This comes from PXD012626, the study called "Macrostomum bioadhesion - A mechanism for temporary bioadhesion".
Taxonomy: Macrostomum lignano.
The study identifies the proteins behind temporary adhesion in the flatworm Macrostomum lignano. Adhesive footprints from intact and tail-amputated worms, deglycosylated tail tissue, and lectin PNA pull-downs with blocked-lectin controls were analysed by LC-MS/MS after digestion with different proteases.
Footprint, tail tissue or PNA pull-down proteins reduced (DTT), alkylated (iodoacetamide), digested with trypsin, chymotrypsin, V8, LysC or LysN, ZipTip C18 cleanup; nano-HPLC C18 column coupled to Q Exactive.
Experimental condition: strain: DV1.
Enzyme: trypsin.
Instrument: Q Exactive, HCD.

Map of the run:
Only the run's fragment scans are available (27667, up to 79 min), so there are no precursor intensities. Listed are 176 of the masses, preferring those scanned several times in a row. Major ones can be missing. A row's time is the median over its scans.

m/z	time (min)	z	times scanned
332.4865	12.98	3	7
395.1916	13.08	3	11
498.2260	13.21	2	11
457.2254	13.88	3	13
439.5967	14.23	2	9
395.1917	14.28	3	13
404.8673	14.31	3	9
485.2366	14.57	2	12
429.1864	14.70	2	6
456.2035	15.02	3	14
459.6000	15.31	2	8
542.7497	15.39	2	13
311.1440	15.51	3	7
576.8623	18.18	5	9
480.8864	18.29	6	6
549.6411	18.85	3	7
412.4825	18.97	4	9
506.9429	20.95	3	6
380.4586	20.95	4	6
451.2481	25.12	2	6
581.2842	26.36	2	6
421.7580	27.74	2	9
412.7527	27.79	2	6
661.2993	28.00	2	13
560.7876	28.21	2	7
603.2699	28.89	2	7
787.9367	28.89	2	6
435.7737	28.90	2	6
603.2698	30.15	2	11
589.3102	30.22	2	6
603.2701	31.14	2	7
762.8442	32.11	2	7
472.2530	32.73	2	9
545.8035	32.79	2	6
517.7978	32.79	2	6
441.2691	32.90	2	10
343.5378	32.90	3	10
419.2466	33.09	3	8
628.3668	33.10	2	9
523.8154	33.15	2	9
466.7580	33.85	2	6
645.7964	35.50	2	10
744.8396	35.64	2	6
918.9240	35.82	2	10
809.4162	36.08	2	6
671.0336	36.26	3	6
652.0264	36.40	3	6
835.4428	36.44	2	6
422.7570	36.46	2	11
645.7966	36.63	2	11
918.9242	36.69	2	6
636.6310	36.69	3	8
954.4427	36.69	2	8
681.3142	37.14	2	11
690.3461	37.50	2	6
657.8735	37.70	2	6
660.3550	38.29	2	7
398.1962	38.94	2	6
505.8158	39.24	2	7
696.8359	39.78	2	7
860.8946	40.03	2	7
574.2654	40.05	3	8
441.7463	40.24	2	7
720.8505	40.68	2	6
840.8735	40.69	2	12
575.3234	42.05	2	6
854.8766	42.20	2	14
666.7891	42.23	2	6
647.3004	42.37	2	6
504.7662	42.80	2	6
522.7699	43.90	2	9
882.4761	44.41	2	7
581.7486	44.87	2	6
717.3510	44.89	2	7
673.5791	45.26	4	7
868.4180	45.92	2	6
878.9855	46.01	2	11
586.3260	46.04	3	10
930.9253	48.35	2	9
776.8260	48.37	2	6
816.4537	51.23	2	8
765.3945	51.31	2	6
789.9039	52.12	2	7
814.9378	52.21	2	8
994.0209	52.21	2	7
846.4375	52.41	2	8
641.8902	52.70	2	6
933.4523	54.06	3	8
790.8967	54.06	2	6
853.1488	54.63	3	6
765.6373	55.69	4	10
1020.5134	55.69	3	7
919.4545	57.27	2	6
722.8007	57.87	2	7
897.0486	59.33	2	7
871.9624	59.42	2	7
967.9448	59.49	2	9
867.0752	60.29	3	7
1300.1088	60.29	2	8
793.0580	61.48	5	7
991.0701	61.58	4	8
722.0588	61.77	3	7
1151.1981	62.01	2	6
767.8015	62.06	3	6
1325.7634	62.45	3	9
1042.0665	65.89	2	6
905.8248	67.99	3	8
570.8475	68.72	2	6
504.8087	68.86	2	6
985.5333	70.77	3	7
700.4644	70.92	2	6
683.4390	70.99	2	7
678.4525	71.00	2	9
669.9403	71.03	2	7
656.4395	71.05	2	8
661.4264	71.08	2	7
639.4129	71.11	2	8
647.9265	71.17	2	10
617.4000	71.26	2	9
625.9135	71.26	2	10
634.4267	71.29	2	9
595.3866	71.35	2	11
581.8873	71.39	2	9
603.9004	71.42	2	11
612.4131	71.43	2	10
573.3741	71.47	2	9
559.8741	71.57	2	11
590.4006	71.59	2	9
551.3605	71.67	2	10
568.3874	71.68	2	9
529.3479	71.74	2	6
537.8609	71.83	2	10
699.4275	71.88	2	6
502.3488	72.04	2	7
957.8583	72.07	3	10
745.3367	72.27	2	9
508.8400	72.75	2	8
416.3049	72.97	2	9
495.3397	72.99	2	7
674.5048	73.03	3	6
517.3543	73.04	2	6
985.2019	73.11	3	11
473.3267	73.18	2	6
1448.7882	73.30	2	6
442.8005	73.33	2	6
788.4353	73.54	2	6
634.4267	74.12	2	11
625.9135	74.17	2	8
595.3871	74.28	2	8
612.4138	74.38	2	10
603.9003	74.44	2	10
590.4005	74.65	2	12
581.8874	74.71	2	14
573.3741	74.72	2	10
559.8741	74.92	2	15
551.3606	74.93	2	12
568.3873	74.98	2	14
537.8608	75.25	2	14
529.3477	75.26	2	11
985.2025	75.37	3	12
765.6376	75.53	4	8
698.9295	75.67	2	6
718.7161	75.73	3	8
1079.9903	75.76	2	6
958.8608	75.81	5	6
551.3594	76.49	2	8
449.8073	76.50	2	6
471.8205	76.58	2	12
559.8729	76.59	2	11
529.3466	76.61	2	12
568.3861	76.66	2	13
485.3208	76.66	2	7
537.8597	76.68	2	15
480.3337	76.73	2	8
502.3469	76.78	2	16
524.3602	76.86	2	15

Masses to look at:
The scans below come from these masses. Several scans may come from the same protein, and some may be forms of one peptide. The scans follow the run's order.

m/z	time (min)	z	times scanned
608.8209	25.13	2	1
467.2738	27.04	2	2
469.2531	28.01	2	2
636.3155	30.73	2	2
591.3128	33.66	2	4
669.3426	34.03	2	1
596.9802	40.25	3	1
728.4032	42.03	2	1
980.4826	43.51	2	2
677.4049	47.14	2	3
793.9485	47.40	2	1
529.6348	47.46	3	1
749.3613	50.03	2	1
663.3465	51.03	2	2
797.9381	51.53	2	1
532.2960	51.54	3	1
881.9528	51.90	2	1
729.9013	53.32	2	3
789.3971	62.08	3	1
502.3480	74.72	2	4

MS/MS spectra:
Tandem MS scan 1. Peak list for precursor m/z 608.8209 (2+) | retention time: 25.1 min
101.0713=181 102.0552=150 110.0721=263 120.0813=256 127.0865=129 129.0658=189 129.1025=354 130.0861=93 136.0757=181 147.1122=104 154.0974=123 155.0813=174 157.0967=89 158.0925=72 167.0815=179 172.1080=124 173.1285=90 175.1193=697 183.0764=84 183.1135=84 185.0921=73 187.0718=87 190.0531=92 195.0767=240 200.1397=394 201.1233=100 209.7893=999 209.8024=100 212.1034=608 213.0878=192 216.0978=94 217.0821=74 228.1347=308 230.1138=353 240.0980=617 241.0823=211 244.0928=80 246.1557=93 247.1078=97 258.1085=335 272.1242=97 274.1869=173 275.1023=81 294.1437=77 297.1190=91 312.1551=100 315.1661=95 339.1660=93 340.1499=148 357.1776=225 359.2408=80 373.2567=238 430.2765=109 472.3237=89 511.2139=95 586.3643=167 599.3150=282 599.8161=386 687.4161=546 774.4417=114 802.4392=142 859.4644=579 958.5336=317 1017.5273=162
Annotated peaks: 175.1193 -> y1 +R, 274.1869 -> y2 +V, 373.2567 -> y3 +V, 472.3237 -> y4 +V, 586.3643 -> y5 +N, 687.4161 -> y6 +T, 802.4392 -> y7 +D, 859.4644 -> y8 +G, 958.5336 -> y9 +V, 258.1085 -> b2 +QE, 357.1776 -> b3 +V, 158.0925 -> y1-17, 240.0980 -> b2-18, 241.0823 -> b2-17, 339.1660 -> b3-18, 340.1499 -> b3-17, 511.2139 -> b5-18, 101.0713 -> a1, 230.1138 -> a2, 599.3150 -> precursor-18^2, 129.1025 -> internal VG-28, 157.0967 -> internal VG, 216.0978 -> internal TN, 217.0821 -> internal DT, 272.1242 -> internal VGD, 315.1661 -> internal TNV, 102.0552 -> immonium E, 599.8161 -> precursor-18^2 iso1
Leading candidate: QEVGDTNVVVR as its M+1 isotope (probable)
Source protein: Protein sleepless (A0A1I8HMI0)

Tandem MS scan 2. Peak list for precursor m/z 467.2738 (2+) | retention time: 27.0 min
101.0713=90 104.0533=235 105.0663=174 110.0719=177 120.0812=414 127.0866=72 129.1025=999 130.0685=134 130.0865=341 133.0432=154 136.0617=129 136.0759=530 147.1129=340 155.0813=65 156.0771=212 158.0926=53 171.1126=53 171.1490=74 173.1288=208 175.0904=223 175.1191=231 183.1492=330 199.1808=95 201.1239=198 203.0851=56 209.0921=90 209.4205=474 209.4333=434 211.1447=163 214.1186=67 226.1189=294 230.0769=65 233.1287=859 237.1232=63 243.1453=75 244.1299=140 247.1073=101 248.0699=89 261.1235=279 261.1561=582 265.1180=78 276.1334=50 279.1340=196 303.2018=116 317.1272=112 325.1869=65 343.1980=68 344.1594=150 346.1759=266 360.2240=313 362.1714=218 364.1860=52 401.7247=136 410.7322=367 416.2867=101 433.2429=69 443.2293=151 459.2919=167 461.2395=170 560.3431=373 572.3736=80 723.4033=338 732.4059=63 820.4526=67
Annotated peaks: 147.1129 -> y1 +K, 261.1561 -> y2 +N, 360.2240 -> y3 +V, 572.3736 -> y5 +VI, 820.4526 -> y7 +TM[Oxidation], 410.7322 -> y7^2, 362.1714 -> b3 +ITM[Oxidation], 461.2395 -> b4 +V, 129.1025 -> y1-18, 130.0865 -> y1-17, 243.1453 -> y2-18, 244.1299 -> y2-17, 343.1980 -> y3-17, 401.7247 -> y7-18^2, 344.1594 -> b3-18, 443.2293 -> b4-18, 433.2429 -> a4, 104.0533 -> immonium M
Leading candidate: ITM[Oxidation]VIVNK (probable)
Source protein: FERM domain-containing protein (A0A1I8F306)

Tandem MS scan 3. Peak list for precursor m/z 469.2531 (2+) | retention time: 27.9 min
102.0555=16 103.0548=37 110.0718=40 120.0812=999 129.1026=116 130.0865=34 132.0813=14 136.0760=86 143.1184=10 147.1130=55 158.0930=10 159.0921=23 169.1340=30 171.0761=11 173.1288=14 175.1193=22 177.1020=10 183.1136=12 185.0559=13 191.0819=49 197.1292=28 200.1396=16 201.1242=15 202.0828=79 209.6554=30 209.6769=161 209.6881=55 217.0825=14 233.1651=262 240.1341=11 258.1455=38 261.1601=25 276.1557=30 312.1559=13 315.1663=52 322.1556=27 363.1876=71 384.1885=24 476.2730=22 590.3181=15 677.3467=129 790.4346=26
Annotated peaks: 147.1130 -> y1 +K, 276.1557 -> y2 +E, 363.1876 -> y3 +S, 476.2730 -> y4 +L, 590.3181 -> y5 +N, 677.3467 -> y6 +S, 790.4346 -> y7 +L, 261.1601 -> b2 +FL, 129.1026 -> y1-18, 130.0865 -> y1-17, 258.1455 -> y2-18, 233.1651 -> a2, 173.1288 -> internal LS-28, 183.1136 -> internal LS-18, 201.1242 -> internal LS, 202.0828 -> internal SN, 217.0825 -> internal SE, 315.1663 -> internal LSN, 102.0555 -> immonium E, 120.0812 -> immonium F
Leading candidate: FLSNLSEK (confident)
Source protein: Peptidase_M3 domain-containing protein (A0A1I8IUL6)

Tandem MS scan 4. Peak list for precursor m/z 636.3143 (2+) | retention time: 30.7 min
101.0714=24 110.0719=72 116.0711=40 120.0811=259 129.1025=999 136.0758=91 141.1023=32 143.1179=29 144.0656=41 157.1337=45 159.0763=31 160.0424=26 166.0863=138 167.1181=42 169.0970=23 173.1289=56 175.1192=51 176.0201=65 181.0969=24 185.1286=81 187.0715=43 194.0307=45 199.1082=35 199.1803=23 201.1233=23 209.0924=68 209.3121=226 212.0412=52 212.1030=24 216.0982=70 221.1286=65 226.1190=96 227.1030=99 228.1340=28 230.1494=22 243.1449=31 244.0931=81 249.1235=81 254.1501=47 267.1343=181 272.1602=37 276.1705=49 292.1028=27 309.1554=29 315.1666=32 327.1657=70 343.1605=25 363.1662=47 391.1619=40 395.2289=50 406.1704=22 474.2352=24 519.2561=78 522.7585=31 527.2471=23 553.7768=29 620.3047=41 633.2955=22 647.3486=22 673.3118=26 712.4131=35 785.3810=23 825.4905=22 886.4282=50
Annotated peaks: no ion series assigned
Leading candidate: not identified

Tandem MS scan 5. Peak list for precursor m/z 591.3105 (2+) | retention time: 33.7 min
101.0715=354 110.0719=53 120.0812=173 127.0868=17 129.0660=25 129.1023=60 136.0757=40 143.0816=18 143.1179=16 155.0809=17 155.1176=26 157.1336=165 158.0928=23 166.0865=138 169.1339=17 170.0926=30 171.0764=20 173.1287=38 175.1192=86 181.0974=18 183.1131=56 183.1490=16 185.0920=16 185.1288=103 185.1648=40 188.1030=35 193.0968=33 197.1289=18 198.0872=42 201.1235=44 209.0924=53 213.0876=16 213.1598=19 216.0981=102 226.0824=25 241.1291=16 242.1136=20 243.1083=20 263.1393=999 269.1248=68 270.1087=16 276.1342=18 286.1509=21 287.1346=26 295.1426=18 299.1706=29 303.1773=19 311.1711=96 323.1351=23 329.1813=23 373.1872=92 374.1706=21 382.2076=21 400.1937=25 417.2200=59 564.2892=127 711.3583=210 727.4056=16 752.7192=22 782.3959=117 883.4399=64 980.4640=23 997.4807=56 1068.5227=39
Annotated peaks: 175.1192 -> y1 +R, 303.1773 -> y2 +Q, 417.2200 -> y3 +N, 564.2892 -> y4 +F, 711.3583 -> y5 +F, 782.3959 -> y6 +A, 883.4399 -> y7 +T, 997.4807 -> y8 +N, 1068.5227 -> y9 +A, 185.1288 -> b2 +LA, 299.1706 -> b3 +N, 158.0928 -> y1-17, 286.1509 -> y2-17, 400.1937 -> y3-17, 980.4640 -> y8-17, 382.2076 -> b4-18, 157.1336 -> a2, 269.1248 -> internal ANT-18, 287.1346 -> internal ANT, 101.0715 -> immonium Q, 120.0812 -> immonium F
Leading candidate: LANTAFFNQR (probable)
Source protein: Peptidase_M3 domain-containing protein (A0A1I8IUL6)

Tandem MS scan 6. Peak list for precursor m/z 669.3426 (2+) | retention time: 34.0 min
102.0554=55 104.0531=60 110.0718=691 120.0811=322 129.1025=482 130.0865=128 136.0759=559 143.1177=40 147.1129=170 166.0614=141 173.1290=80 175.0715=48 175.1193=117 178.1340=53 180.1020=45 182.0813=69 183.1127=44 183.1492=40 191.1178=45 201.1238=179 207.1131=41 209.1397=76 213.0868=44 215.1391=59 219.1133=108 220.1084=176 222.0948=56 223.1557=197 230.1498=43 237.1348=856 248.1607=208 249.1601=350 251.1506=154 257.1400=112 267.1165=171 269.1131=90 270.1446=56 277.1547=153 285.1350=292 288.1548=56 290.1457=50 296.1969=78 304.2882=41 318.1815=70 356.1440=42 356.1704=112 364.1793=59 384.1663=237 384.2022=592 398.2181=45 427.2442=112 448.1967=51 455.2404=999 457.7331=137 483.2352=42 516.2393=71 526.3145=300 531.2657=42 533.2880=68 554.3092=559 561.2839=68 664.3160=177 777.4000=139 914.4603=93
Annotated peaks: 147.1129 -> y1 +K, 248.1607 -> y2 +T, 664.3160 -> y6, 777.4000 -> y7 +I, 914.4603 -> y8 +H, 457.7331 -> y8^2, 531.2657 -> y9^2 +F, 277.1547 -> b2 +LY, 561.2839 -> b4 +FH, 129.1025 -> y1-18, 130.0865 -> y1-17, 230.1498 -> y2-18, 249.1601 -> a2, 533.2880 -> a4, 398.2181 -> internal FHI, 448.1967 -> internal YFH, 455.2404 -> internal FHIG, 102.0554 -> immonium E, 110.0718 -> immonium H, 120.0811 -> immonium F, 136.0759 -> immonium Y
Leading candidate: LYFHIGETETK (confident)
Source protein: GOLD domain-containing protein (A0A1I8I6E7)

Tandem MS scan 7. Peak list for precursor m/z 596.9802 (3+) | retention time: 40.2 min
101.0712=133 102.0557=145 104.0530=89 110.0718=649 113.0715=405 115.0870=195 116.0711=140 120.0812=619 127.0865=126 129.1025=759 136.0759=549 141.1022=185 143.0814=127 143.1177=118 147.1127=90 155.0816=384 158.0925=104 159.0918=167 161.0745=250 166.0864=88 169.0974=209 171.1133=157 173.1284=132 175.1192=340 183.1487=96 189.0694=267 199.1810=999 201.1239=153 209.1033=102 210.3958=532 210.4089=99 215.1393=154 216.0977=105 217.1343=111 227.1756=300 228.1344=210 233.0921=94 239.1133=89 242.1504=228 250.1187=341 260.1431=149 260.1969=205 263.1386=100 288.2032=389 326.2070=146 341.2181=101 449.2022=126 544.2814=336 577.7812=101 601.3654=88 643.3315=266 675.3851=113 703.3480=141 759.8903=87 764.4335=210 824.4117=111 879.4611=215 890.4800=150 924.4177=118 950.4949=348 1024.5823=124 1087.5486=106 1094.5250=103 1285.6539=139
Annotated peaks: 175.1192 -> y1 +R, 288.2032 -> y2 +L, 601.3654 -> y5 +ALE, 764.4335 -> y6 +Y, 879.4611 -> y7 +D, 950.4949 -> y8 +A, 1087.5486 -> y9 +H, 544.2814 -> y9^2, 1285.6539 -> y11 +PT, 643.3315 -> y11^2, 227.1756 -> b2 +LL, 341.2181 -> b3 +N, 158.0925 -> y1-17, 199.1810 -> a2, 102.0557 -> immonium E, 110.0718 -> immonium H, 136.0759 -> immonium Y
Leading candidate: LLNYPTHADYALELR (confident)
Source protein: Peptidase_M3 domain-containing protein (A0A1I8IUL6)

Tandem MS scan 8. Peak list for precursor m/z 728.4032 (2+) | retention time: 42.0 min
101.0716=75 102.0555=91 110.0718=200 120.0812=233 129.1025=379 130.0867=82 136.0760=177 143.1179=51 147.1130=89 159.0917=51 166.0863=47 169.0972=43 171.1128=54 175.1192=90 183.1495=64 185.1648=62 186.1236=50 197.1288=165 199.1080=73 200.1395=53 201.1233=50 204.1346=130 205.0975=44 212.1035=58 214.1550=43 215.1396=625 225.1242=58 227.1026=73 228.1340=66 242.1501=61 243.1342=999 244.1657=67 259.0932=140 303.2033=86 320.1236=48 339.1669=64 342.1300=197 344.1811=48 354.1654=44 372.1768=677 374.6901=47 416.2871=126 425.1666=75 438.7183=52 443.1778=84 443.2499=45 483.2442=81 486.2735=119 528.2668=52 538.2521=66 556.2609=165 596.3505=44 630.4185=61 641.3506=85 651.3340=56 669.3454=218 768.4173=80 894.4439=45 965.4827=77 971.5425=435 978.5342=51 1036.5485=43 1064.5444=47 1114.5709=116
Annotated peaks: 147.1130 -> y1 +K, 204.1346 -> y2 +G, 303.2033 -> y3 +V, 416.2871 -> y4 +L, 630.4185 -> y6 +TL, 971.5425 -> y9 +PED, 486.2735 -> y9^2, 243.1342 -> b2 +IE, 372.1768 -> b3 +E, 129.1025 -> y1-18, 130.0867 -> y1-17, 186.1236 -> y2-18, 225.1242 -> b2-18, 354.1654 -> b3-18, 215.1396 -> a2, 344.1811 -> a3, 199.1080 -> internal PE-28, 227.1026 -> internal PE, 259.0932 -> internal EE, 342.1300 -> internal PED, 443.1778 -> internal PEDT, 443.2499 -> internal DTLL, 556.2609 -> internal PEDTL, 669.3454 -> internal PEDTLL, 102.0555 -> immonium E
Leading candidate: IEEIPEDTLLVGK (confident)
Source protein: GOLD domain-containing protein (A0A1I8I6E7)

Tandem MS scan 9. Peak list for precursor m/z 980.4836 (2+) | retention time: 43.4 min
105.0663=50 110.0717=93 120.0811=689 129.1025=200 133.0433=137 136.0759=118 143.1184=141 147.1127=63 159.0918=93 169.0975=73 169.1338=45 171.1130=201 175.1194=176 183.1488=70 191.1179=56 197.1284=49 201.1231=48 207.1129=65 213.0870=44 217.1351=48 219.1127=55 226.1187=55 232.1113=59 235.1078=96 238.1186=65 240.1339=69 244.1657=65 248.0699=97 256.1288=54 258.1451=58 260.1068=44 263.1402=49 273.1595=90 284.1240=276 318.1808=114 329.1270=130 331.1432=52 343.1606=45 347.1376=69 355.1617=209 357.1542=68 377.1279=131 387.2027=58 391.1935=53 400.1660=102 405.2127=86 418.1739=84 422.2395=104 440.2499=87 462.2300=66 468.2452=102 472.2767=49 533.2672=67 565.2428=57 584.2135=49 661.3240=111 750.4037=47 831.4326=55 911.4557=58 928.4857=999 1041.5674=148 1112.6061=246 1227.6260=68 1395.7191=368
Annotated peaks: 175.1194 -> y1 +R, 391.1935 -> y3 +SE, 462.2300 -> y4 +A, 533.2672 -> y5 +A, 661.3240 -> y6 +Q, 831.4326 -> y8 +GI, 928.4857 -> y9 +P, 1041.5674 -> y10 +L, 1112.6061 -> y11 +A, 1227.6260 -> y12 +D, 1395.7191 -> y14 +PA, 171.1130 -> b2 +VA, 318.1808 -> b3 +F, 405.2127 -> b4 +S, 565.2428 -> b5 +C[Carbamidomethyl], 911.4557 -> y9-17, 387.2027 -> b4-18, 143.1184 -> a2, 169.0975 -> internal PA, 191.1179 -> internal AF-28, 207.1129 -> internal FS-28, 219.1127 -> internal AF, 235.1078 -> internal FS, 248.0699 -> internal SC[Carbamidomethyl], 284.1240 -> internal PAD, 329.1270 -> internal C[Carbamidomethyl]PA, 355.1617 -> internal PADA, 468.2452 -> internal PADAL, 120.0811 -> immonium F, 133.0433 -> immonium C(cam)
Leading candidate: VAFSC[Carbamidomethyl]PADALPGIQAASER (confident)
Source protein: Glyoxalase domain-containing protein 4 (A0A1I8IK83)

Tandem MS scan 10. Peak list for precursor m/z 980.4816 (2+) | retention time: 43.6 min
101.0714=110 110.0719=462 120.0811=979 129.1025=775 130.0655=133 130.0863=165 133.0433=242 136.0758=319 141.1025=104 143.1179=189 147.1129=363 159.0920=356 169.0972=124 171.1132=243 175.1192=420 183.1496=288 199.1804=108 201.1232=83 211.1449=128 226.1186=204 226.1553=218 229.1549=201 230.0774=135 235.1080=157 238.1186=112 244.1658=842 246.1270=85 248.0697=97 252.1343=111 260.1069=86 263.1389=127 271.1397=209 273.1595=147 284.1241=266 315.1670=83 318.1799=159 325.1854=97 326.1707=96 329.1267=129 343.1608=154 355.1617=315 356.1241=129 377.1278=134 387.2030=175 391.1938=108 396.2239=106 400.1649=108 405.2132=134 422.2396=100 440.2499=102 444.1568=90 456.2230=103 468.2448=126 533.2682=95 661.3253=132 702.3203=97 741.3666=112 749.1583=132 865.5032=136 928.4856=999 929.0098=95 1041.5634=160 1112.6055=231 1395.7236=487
The same precursor as scan 9 and at about the same time. Recurring here: scan 9's y1, y3, y5, y6, y9, y10, y11 and y14.
Annotated peaks: 175.1192 -> y1 +R, 391.1938 -> y3 +SE, 533.2682 -> y5 +AA, 661.3253 -> y6 +Q, 928.4856 -> y9 +PGI, 1041.5634 -> y10 +L, 1112.6055 -> y11 +A, 1395.7236 -> y14 +PAD, 171.1132 -> b2 +VA, 318.1799 -> b3 +F, 405.2132 -> b4 +S, 387.2030 -> b4-18, 143.1179 -> a2, 271.1397 -> internal QAA, 284.1241 -> internal PAD, 329.1267 -> internal C[Carbamidomethyl]PA, 355.1617 -> internal PADA, 396.2239 -> internal PGIQ, 444.1568 -> internal C[Carbamidomethyl]PAD, 468.2448 -> internal PADAL, 101.0714 -> immonium Q, 120.0811 -> immonium F, 133.0433 -> immonium C(cam)
Leading candidate: VAFSC[Carbamidomethyl]PADALPGIQAASER (confident)
Source protein: Glyoxalase domain-containing protein 4 (A0A1I8IK83)

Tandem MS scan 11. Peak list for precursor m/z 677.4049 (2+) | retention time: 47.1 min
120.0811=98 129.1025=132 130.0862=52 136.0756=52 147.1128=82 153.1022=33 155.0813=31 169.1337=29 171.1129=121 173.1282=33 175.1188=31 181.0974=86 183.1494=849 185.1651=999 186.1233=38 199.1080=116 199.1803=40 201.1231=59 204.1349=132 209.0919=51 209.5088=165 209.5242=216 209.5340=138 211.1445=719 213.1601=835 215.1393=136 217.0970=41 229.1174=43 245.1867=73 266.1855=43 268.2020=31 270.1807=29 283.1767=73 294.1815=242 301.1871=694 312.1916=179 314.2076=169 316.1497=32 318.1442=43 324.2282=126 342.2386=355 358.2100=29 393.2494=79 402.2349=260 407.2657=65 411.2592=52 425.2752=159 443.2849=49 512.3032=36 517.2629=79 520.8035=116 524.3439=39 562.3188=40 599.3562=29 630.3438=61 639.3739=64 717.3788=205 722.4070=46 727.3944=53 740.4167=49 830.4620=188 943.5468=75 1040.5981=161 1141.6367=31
Annotated peaks: 147.1128 -> y1 +K, 204.1349 -> y2 +G, 301.1871 -> y3 +P, 402.2349 -> y4 +T, 517.2629 -> y5 +D, 630.3438 -> y6 +L, 717.3788 -> y7 +S, 830.4620 -> y8 +L, 943.5468 -> y9 +L, 1040.5981 -> y10 +P, 520.8035 -> y10^2, 1141.6367 -> y11 +T, 213.1601 -> b2 +VL, 314.2076 -> b3 +T, 411.2592 -> b4 +P, 524.3439 -> b5 +L, 129.1025 -> y1-18, 130.0862 -> y1-17, 186.1233 -> y2-18, 283.1767 -> y3-18, 562.3188 -> y11-18^2, 393.2494 -> b4-18, 185.1651 -> a2, 155.0813 -> internal PG, 171.1129 -> internal TP-28, 173.1282 -> internal LS-28, 181.0974 -> internal TP-18, 183.1494 -> internal PL-28, 199.1080 -> internal TP, 201.1231 -> internal LS, 211.1445 -> internal PL, 215.1393 -> internal LT, 229.1174 -> internal LD, 294.1815 -> internal LTP-18, 312.1916 -> internal LTP, 316.1497 -> internal SLD, 324.2282 -> internal PLL, 425.2752 -> internal LTPL, 639.3739 -> internal PLLSLD
Leading candidate: VLTPLLSLDTPGK (confident)
Source protein: Glyoxalase domain-containing protein 4 (A0A1I8IK83)

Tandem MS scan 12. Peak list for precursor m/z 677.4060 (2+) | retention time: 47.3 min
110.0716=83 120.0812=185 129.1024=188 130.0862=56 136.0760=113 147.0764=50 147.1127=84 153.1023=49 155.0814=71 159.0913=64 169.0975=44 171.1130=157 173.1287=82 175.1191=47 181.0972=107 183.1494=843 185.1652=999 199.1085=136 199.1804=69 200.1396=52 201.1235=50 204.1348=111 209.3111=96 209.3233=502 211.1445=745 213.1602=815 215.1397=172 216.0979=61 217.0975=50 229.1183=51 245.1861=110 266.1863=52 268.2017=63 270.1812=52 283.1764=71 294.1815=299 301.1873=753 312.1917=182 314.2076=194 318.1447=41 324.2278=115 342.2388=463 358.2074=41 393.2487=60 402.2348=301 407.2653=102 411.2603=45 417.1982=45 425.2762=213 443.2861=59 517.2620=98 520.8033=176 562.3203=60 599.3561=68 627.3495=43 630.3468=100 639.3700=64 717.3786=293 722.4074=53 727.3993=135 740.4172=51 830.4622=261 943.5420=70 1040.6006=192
The same precursor as scan 11 and at about the same time. Shared peaks include scan 11's y4, y5, y6, y7, y8, y9, y10 and y10^2.
Annotated peaks: 147.1127 -> y1 +K, 204.1348 -> y2 +G, 301.1873 -> y3 +P, 402.2348 -> y4 +T, 517.2620 -> y5 +D, 630.3468 -> y6 +L, 717.3786 -> y7 +S, 830.4622 -> y8 +L, 943.5420 -> y9 +L, 1040.6006 -> y10 +P, 520.8033 -> y10^2, 213.1602 -> b2 +VL, 314.2076 -> b3 +T, 411.2603 -> b4 +P, 129.1024 -> y1-18, 130.0862 -> y1-17, 283.1764 -> y3-18, 562.3203 -> y11-18^2, 393.2487 -> b4-18, 185.1652 -> a2, 155.0814 -> internal PG, 171.1130 -> internal TP-28, 173.1287 -> internal LS-28, 181.0972 -> internal TP-18, 183.1494 -> internal PL-28, 199.1085 -> internal TP, 201.1235 -> internal LS, 211.1445 -> internal PL, 215.1397 -> internal LT, 229.1183 -> internal LD, 294.1815 -> internal LTP-18, 312.1917 -> internal LTP, 324.2278 -> internal PLL, 417.1982 -> internal SLDT, 425.2762 -> internal LTPL, 639.3700 -> internal PLLSLD
Leading candidate: VLTPLLSLDTPGK (confident)
Source protein: Glyoxalase domain-containing protein 4 (A0A1I8IK83)

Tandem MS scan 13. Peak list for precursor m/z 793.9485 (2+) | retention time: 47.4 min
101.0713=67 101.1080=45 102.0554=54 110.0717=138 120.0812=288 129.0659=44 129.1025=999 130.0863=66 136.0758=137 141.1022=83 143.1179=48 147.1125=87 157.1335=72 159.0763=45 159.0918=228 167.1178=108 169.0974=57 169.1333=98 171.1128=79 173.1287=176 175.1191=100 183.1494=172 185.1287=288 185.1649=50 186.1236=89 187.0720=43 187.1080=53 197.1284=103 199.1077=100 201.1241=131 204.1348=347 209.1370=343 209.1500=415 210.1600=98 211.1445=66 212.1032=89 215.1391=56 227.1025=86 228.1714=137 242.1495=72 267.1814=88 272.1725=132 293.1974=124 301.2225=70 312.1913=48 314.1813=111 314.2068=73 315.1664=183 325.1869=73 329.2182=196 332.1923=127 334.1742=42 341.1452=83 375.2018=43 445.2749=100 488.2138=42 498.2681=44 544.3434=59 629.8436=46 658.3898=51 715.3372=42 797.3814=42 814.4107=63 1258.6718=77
Annotated peaks: 147.1125 -> y1 +K, 204.1348 -> y2 +G, 332.1923 -> y3 +Q, 445.2749 -> y4 +L, 544.3434 -> y5 +V, 658.3898 -> y6 +N, 1258.6718 -> y11, 629.8436 -> y11^2, 228.1714 -> b2 +KV, 329.2182 -> b3 +T, 129.1025 -> y1-18, 130.0863 -> y1-17, 186.1236 -> y2-18, 187.1080 -> y2-17, 314.1813 -> y3-18, 315.1664 -> y3-17, 210.1600 -> b2-18, 211.1445 -> b2-17, 312.1913 -> b3-17, 101.1080 -> a1, 301.2225 -> a3, 341.1452 -> internal PEN, 375.2018 -> internal NFL, 488.2138 -> internal PENF, 715.3372 -> internal PENFLN, 101.0713 -> immonium Q, 102.0554 -> immonium E, 120.0812 -> immonium F
Leading candidate: KVTPENFLNVLQGK (confident)
Source protein: Hemoglobinase (BOX15_Mlig022794g3, A0A267DPL3) (or a close relative)

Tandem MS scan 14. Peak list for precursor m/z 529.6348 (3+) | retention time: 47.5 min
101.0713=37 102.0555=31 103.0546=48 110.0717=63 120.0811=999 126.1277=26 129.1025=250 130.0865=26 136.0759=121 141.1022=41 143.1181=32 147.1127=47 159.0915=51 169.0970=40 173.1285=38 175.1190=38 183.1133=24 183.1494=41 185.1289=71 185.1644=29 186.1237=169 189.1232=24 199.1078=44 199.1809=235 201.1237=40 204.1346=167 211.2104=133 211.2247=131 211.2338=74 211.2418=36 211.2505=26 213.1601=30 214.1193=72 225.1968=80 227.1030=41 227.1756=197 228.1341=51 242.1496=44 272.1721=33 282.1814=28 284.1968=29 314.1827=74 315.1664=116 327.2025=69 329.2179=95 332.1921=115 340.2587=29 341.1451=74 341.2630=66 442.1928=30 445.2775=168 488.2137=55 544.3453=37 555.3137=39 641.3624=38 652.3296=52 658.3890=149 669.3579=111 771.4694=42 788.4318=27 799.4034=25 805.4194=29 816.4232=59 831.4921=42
Same neutral mass as scan 13, in a different charge state and at about the same time. Shared peaks include scan 13's b3, y1, y2, y3, y4, y5 and y6.
Annotated peaks: 147.1127 -> y1 +K, 204.1346 -> y2 +G, 332.1921 -> y3 +Q, 445.2775 -> y4 +L, 544.3453 -> y5 +V, 658.3890 -> y6 +N, 771.4694 -> y7 +L, 329.2179 -> b3 +KVT, 555.3137 -> b5 +PE, 669.3579 -> b6 +N, 816.4232 -> b7 +F, 129.1025 -> y1-18, 130.0865 -> y1-17, 186.1237 -> y2-18, 314.1827 -> y3-18, 315.1664 -> y3-17, 641.3624 -> y6-17, 652.3296 -> b6-17, 799.4034 -> b7-17, 788.4318 -> a7, 173.1285 -> internal VT-28, 183.1133 -> internal VT-18, 185.1644 -> internal VL-28, 199.1078 -> internal TP, 201.1237 -> internal VT, 213.1601 -> internal VL, 214.1193 -> internal NV, 227.1030 -> internal PE, 228.1341 -> internal LN, 242.1496 -> internal LQ, 327.2025 -> internal LNV, 341.1451 -> internal PEN, 442.1928 -> internal TPEN, 488.2137 -> internal PENF, 101.0713 -> immonium Q, 102.0555 -> immonium E, 120.0811 -> immonium F
Leading candidate: KVTPENFLNVLQGK (confident)
Source protein: Hemoglobinase (BOX15_Mlig022794g3, A0A267DPL3) (or a close relative)

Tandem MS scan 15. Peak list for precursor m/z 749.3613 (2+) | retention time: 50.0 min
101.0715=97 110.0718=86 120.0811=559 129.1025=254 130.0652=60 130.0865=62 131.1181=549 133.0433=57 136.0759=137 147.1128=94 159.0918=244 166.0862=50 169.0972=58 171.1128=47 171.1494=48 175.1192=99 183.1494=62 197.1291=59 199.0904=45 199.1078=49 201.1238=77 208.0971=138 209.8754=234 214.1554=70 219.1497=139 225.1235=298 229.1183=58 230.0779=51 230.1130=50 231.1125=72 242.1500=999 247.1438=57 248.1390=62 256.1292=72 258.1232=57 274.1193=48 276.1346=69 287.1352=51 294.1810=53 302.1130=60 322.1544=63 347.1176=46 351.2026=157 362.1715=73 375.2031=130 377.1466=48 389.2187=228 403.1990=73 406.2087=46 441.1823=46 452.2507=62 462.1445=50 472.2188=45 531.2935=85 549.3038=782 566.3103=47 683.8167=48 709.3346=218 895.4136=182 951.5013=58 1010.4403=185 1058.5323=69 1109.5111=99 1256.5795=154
Annotated peaks: no ion series assigned
Leading candidate: none found

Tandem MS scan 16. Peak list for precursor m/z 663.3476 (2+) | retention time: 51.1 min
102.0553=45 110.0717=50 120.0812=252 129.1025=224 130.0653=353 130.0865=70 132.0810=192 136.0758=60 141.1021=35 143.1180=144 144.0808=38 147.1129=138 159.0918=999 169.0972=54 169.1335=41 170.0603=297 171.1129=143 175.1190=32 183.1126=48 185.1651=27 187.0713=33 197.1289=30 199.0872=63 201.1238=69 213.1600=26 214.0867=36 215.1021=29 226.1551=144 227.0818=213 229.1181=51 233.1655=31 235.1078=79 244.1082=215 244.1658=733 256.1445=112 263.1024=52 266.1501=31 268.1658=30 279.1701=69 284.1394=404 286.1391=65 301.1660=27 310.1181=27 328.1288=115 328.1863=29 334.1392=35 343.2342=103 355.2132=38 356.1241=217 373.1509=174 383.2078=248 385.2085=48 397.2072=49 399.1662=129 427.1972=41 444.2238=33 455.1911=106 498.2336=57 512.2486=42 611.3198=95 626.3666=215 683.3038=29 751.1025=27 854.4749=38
Annotated peaks: 147.1129 -> y1 +K, 244.1658 -> y2 +P, 343.2342 -> y3 +V, 626.3666 -> y5 +PW, 854.4749 -> y7 +LD, 244.1082 -> b2 +WG, 373.1509 -> b3 +E, 129.1025 -> y1-18, 130.0865 -> y1-17, 226.1551 -> y2-18, 286.1391 -> internal GEV, 328.1863 -> internal VLD, 383.2078 -> internal PWV, 399.1662 -> internal DPW, 498.2336 -> internal DPWV, 512.2486 -> internal LDPW, 102.0553 -> immonium E, 159.0918 -> immonium W
Leading candidate: WGEVLDPWVPK (confident)
Source protein: NADH dehydrogenase [ubiquinone] 1 subunit C2 (BOX15_Mlig027419g1, A0A267DQI9)

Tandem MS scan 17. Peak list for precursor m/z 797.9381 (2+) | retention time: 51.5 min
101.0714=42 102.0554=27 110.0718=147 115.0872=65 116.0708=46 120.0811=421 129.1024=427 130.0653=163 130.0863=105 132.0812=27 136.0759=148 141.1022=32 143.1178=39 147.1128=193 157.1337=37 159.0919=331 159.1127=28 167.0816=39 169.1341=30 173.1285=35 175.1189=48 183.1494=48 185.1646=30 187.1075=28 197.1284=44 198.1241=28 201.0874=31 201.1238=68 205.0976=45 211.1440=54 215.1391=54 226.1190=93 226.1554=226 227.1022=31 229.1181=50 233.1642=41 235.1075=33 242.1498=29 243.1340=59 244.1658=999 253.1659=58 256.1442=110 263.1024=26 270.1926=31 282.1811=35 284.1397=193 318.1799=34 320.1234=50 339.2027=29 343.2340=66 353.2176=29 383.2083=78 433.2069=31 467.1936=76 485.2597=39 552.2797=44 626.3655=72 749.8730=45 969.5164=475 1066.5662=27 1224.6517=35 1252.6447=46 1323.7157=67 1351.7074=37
Relative to scan 16, the neutral mass is about 269.18 Da heavier. Recurring here: scan 16's y1, y2, y3 and y5.
Annotated peaks: 147.1128 -> y1 +K, 244.1658 -> y2 +P, 343.2340 -> y3 +V, 626.3655 -> y5 +PW, 270.1926 -> b2 +LR, 969.5164 -> b8, 485.2597 -> b8^2, 1066.5662 -> b9 +P, 1252.6447 -> b10 +W, 1351.7074 -> b11 +V, 129.1024 -> y1-18, 130.0863 -> y1-17, 226.1554 -> y2-18, 253.1659 -> b2-17, 1224.6517 -> a10, 1323.7157 -> a11, 169.1341 -> internal VP-28, 197.1284 -> internal VP, 201.1238 -> internal EV-28, 229.1181 -> internal EV, 256.1442 -> internal PW-28, 284.1397 -> internal PW, 383.2083 -> internal PWV, 102.0554 -> immonium E, 159.0919 -> immonium W
Leading candidate: LRWGEVLDPWVPK (confident)
Source protein: NADH dehydrogenase [ubiquinone] 1 subunit C2 (BOX15_Mlig027419g1, A0A267DQI9)

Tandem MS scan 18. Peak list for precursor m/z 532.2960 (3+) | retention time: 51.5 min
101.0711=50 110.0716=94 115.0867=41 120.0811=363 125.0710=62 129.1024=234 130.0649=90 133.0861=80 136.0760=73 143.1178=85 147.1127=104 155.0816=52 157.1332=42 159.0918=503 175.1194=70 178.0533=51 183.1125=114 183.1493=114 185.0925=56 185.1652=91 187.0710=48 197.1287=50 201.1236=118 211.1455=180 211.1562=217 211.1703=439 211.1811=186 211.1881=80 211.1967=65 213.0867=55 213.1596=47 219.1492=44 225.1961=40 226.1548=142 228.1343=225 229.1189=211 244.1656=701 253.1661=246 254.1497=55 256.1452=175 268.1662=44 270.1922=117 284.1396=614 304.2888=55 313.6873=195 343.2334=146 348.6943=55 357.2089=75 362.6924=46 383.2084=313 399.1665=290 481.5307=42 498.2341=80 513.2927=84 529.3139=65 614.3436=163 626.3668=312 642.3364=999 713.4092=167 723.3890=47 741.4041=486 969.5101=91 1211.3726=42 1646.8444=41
Same neutral mass as scan 17, at another charge and at about the same time. Recurring here: that scan's b2, b8, y1, y2, y3 and y5.
Annotated peaks: 147.1127 -> y1 +K, 244.1656 -> y2 +P, 343.2334 -> y3 +V, 529.3139 -> y4 +W, 626.3668 -> y5 +P, 313.6873 -> y5^2, 270.1922 -> b2 +LR, 513.2927 -> b4 +WG, 642.3364 -> b5 +E, 741.4041 -> b6 +V, 969.5101 -> b8 +LD, 129.1024 -> y1-18, 226.1548 -> y2-18, 253.1661 -> b2-17, 723.3890 -> b6-18, 362.6924 -> b6-17^2, 614.3436 -> a5, 713.4092 -> a6, 185.0925 -> internal DP-28, 185.1652 -> internal VL-28, 187.0710 -> internal GE, 197.1287 -> internal VP, 201.1236 -> internal EV-28, 213.0867 -> internal DP, 213.1596 -> internal VL, 229.1189 -> internal EV, 256.1452 -> internal PW-28, 284.1396 -> internal PW, 383.2084 -> internal PWV, 399.1665 -> internal DPW, 498.2341 -> internal DPWV, 159.0918 -> immonium W
Leading candidate: LRWGEVLDPWVPK (confident)
Source protein: NADH dehydrogenase [ubiquinone] 1 subunit C2 (BOX15_Mlig027419g1, A0A267DQI9)

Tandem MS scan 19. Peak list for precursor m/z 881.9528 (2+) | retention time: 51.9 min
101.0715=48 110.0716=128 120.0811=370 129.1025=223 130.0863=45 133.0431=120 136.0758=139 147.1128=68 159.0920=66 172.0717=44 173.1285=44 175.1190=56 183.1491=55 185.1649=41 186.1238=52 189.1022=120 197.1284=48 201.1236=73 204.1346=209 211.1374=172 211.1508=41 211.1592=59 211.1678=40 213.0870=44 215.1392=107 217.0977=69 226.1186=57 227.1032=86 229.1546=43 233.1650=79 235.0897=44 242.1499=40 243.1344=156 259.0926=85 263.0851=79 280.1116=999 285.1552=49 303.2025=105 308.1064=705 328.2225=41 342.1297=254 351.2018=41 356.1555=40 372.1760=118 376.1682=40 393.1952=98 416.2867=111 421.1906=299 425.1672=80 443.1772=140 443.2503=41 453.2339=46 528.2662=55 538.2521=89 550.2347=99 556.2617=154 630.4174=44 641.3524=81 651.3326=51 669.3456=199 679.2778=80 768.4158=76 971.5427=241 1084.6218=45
Against scan 8, this peptide measures about 307.10 Da heavier. Recurring here: scan 8's y1, y2, y3, y4, y6 and y9. Moved by the same mass: scan 8's b2 to 550.2347 (b4 here), b3 to 679.2778 (b5 here).
Annotated peaks: 147.1128 -> y1 +K, 204.1346 -> y2 +G, 303.2025 -> y3 +V, 416.2867 -> y4 +L, 630.4174 -> y6 +TL, 971.5427 -> y9 +PED, 1084.6218 -> y10 +I, 308.1064 -> b2 +C[Carbamidomethyl]F, 421.1906 -> b3 +I, 550.2347 -> b4 +E, 679.2778 -> b5 +E, 129.1025 -> y1-18, 130.0863 -> y1-17, 186.1238 -> y2-18, 133.0431 -> a1, 280.1116 -> a2, 393.1952 -> a3, 197.1284 -> internal TL-18, 215.1392 -> internal TL, 227.1032 -> internal PE, 243.1344 -> internal IE, 259.0926 -> internal EE, 328.2225 -> internal TLL, 342.1297 -> internal PED, 372.1760 -> internal IEE, 443.1772 -> internal PEDT, 443.2503 -> internal DTLL, 556.2617 -> internal PEDTL, 669.3456 -> internal PEDTLL, 120.0811 -> immonium F
Leading candidate: C[Carbamidomethyl]FIEEIPEDTLLVGK (confident)
Source protein: GOLD domain-containing protein (A0A1I8I6E7)

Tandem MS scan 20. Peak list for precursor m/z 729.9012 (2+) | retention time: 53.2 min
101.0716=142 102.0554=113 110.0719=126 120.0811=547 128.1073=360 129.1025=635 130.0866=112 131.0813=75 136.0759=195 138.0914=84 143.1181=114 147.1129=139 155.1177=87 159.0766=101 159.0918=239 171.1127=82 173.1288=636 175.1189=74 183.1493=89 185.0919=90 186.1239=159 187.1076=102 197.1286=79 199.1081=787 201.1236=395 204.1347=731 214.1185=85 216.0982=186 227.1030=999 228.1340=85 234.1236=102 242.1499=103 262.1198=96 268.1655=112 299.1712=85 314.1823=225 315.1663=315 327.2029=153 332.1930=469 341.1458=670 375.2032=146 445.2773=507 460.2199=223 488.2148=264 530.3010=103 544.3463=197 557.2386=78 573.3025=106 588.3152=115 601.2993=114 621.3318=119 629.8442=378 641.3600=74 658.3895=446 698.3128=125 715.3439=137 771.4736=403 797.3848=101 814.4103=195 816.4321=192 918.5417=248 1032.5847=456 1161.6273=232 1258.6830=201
Compared with scan 13, this peptide measures about 128.09 Da lighter. Recurring here: that scan's y1, y2, y3, y4, y5, y6, y11 and y11^2. Moved by the same mass: scan 13's b3 to 201.1236 (b2 here).
Annotated peaks: 147.1129 -> y1 +K, 204.1347 -> y2 +G, 332.1930 -> y3 +Q, 445.2773 -> y4 +L, 544.3463 -> y5 +V, 658.3895 -> y6 +N, 771.4736 -> y7 +L, 918.5417 -> y8 +F, 1032.5847 -> y9 +N, 1161.6273 -> y10 +E, 1258.6830 -> y11 +P, 629.8442 -> y11^2, 201.1236 -> b2 +VT, 129.1025 -> y1-18, 130.0866 -> y1-17, 186.1239 -> y2-18, 187.1076 -> y2-17, 314.1823 -> y3-18, 315.1663 -> y3-17, 641.3600 -> y6-17, 621.3318 -> y11-17^2, 173.1288 -> a2, 171.1127 -> internal TP-28, 199.1081 -> internal TP, 214.1185 -> internal NV, 227.1030 -> internal PE, 228.1340 -> internal LN, 234.1236 -> internal NF-28, 242.1499 -> internal LQ, 262.1198 -> internal NF, 299.1712 -> internal LQG, 327.2029 -> internal LNV, 341.1458 -> internal PEN, 375.2032 -> internal NFL, 488.2148 -> internal PENF, 601.2993 -> internal PENFL, 715.3439 -> internal PENFLN, 101.0716 -> immonium Q, 102.0554 -> immonium E, 120.0811 -> immonium F
Leading candidate: VTPENFLNVLQGK (confident)
Source protein: Hemoglobinase (BOX15_Mlig022794g3, A0A267DPL3) (or a close relative)

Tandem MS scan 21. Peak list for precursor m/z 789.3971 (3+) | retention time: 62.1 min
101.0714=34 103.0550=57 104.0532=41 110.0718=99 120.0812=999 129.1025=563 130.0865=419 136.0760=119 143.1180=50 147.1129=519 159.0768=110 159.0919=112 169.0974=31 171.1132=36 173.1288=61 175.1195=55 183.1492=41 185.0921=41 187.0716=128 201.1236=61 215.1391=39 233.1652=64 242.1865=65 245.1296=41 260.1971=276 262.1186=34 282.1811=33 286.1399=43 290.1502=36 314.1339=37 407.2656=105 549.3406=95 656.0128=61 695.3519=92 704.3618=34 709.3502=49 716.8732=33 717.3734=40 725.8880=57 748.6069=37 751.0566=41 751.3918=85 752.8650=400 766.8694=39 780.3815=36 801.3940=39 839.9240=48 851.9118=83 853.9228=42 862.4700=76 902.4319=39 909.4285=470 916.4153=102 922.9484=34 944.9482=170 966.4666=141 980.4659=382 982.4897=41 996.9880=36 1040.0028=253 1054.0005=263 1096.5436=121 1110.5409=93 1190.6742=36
Annotated peaks: 147.1129 -> y1 +K, 260.1971 -> y2 +L, 407.2656 -> y3 +F, 549.3406 -> y5 +AA, 862.4700 -> y8 +PTD, 725.8880 -> y13^2, 751.0566 -> y20^3, 187.0716 -> b2 +DA, 286.1399 -> b3 +V, 801.3940 -> b7, 916.4153 -> b8 +D, 695.3519 -> b12^2, 752.8650 -> b13^2 +D, 851.9118 -> b15^2 +PT, 909.4285 -> b16^2 +D, 944.9482 -> b17^2 +A, 980.4659 -> b18^2 +A, 1054.0005 -> b19^2 +F, 1110.5409 -> b20^2 +L, 129.1025 -> y1-18, 130.0865 -> y1-17, 242.1865 -> y2-18, 717.3734 -> y13-17^2, 159.0768 -> a2, 143.1180 -> internal AV-28, 171.1132 -> internal AV, 290.1502 -> internal AAF, 314.1339 -> internal DPT, 104.0532 -> immonium M, 120.0812 -> immonium F, 751.3918 -> y20^3 iso1
Leading candidate: DAVDMLRDFLGRDPTDAAFLK (confident)
Source protein: Peptidase_M3 domain-containing protein (A0A1I8IUL6)

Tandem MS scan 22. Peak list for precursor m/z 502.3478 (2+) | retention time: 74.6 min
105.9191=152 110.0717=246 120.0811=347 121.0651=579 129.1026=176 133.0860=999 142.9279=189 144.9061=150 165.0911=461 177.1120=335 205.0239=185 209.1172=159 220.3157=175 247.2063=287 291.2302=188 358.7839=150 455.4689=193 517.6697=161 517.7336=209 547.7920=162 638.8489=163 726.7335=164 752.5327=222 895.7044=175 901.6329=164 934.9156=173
Annotated peaks: no ion series assigned
Leading candidate: not identified

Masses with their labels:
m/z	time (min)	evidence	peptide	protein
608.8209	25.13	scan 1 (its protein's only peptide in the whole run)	QEVGDTNVVVR as its M+1 isotope	Protein sleepless (A0A1I8HMI0) (rests on one peptide)
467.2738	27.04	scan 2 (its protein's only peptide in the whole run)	ITM[Oxidation]VIVNK	FERM domain-containing protein (A0A1I8F306) (rests on one peptide)
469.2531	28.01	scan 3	FLSNLSEK	Peptidase_M3 domain-containing protein (A0A1I8IUL6)
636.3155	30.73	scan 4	unknown	-
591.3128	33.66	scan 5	LANTAFFNQR	Peptidase_M3 domain-containing protein (A0A1I8IUL6)
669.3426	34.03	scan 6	LYFHIGETETK	GOLD domain-containing protein (A0A1I8I6E7)
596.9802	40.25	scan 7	LLNYPTHADYALELR	Peptidase_M3 domain-containing protein (A0A1I8IUL6)
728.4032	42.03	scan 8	IEEIPEDTLLVGK	GOLD domain-containing protein (A0A1I8I6E7)
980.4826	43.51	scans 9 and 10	VAFSC[Carbamidomethyl]PADALPGIQAASER	Glyoxalase domain-containing protein 4 (A0A1I8IK83)
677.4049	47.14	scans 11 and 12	VLTPLLSLDTPGK	Glyoxalase domain-containing protein 4 (A0A1I8IK83)
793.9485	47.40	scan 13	KVTPENFLNVLQGK	Hemoglobinase (A0A267DPL3) (or a close relative)
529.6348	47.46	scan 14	KVTPENFLNVLQGK	Hemoglobinase (A0A267DPL3) (or a close relative)
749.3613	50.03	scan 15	unknown	-
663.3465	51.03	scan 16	WGEVLDPWVPK	NADH dehydrogenase [ubiquinone] 1 subunit C2 (A0A267DQI9)
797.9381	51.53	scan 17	LRWGEVLDPWVPK	NADH dehydrogenase [ubiquinone] 1 subunit C2 (A0A267DQI9)
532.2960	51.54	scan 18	LRWGEVLDPWVPK	NADH dehydrogenase [ubiquinone] 1 subunit C2 (A0A267DQI9)
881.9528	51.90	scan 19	C[Carbamidomethyl]FIEEIPEDTLLVGK	GOLD domain-containing protein (A0A1I8I6E7)
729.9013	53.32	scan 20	VTPENFLNVLQGK	Hemoglobinase (A0A267DPL3) (or a close relative)
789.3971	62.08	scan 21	DAVDMLRDFLGRDPTDAAFLK	Peptidase_M3 domain-containing protein (A0A1I8IUL6)
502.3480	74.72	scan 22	unknown	-

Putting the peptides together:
- Scans 3, 5, 7 and 21: 4 peptides of Peptidase_M3 domain-containing protein (A0A1I8IUL6). These scans cover residues 296-310, 321-328, 572-581 and 683-703 of its 707 residues.
- Scans 6, 8 and 19: 3 peptides of GOLD domain-containing protein (A0A1I8I6E7). These scans cover residues 6-31 of its 244 residues.
- Scans 9, 10, 11 and 12: 2 peptides of Glyoxalase domain-containing protein 4 (A0A1I8IK83). These scans cover residues 292-310 and 315-327 of its 387 residues.
- Scans 13, 14 and 20: 2 peptides of Hemoglobinase (BOX15_Mlig022794g3, A0A267DPL3). These scans cover residues 125-138 of its 444 residues.
- Scans 16, 17 and 18: 2 peptides of NADH dehydrogenase [ubiquinone] 1 subunit C2 (BOX15_Mlig027419g1, A0A267DQI9). These scans cover residues 113-125 of its 126 residues.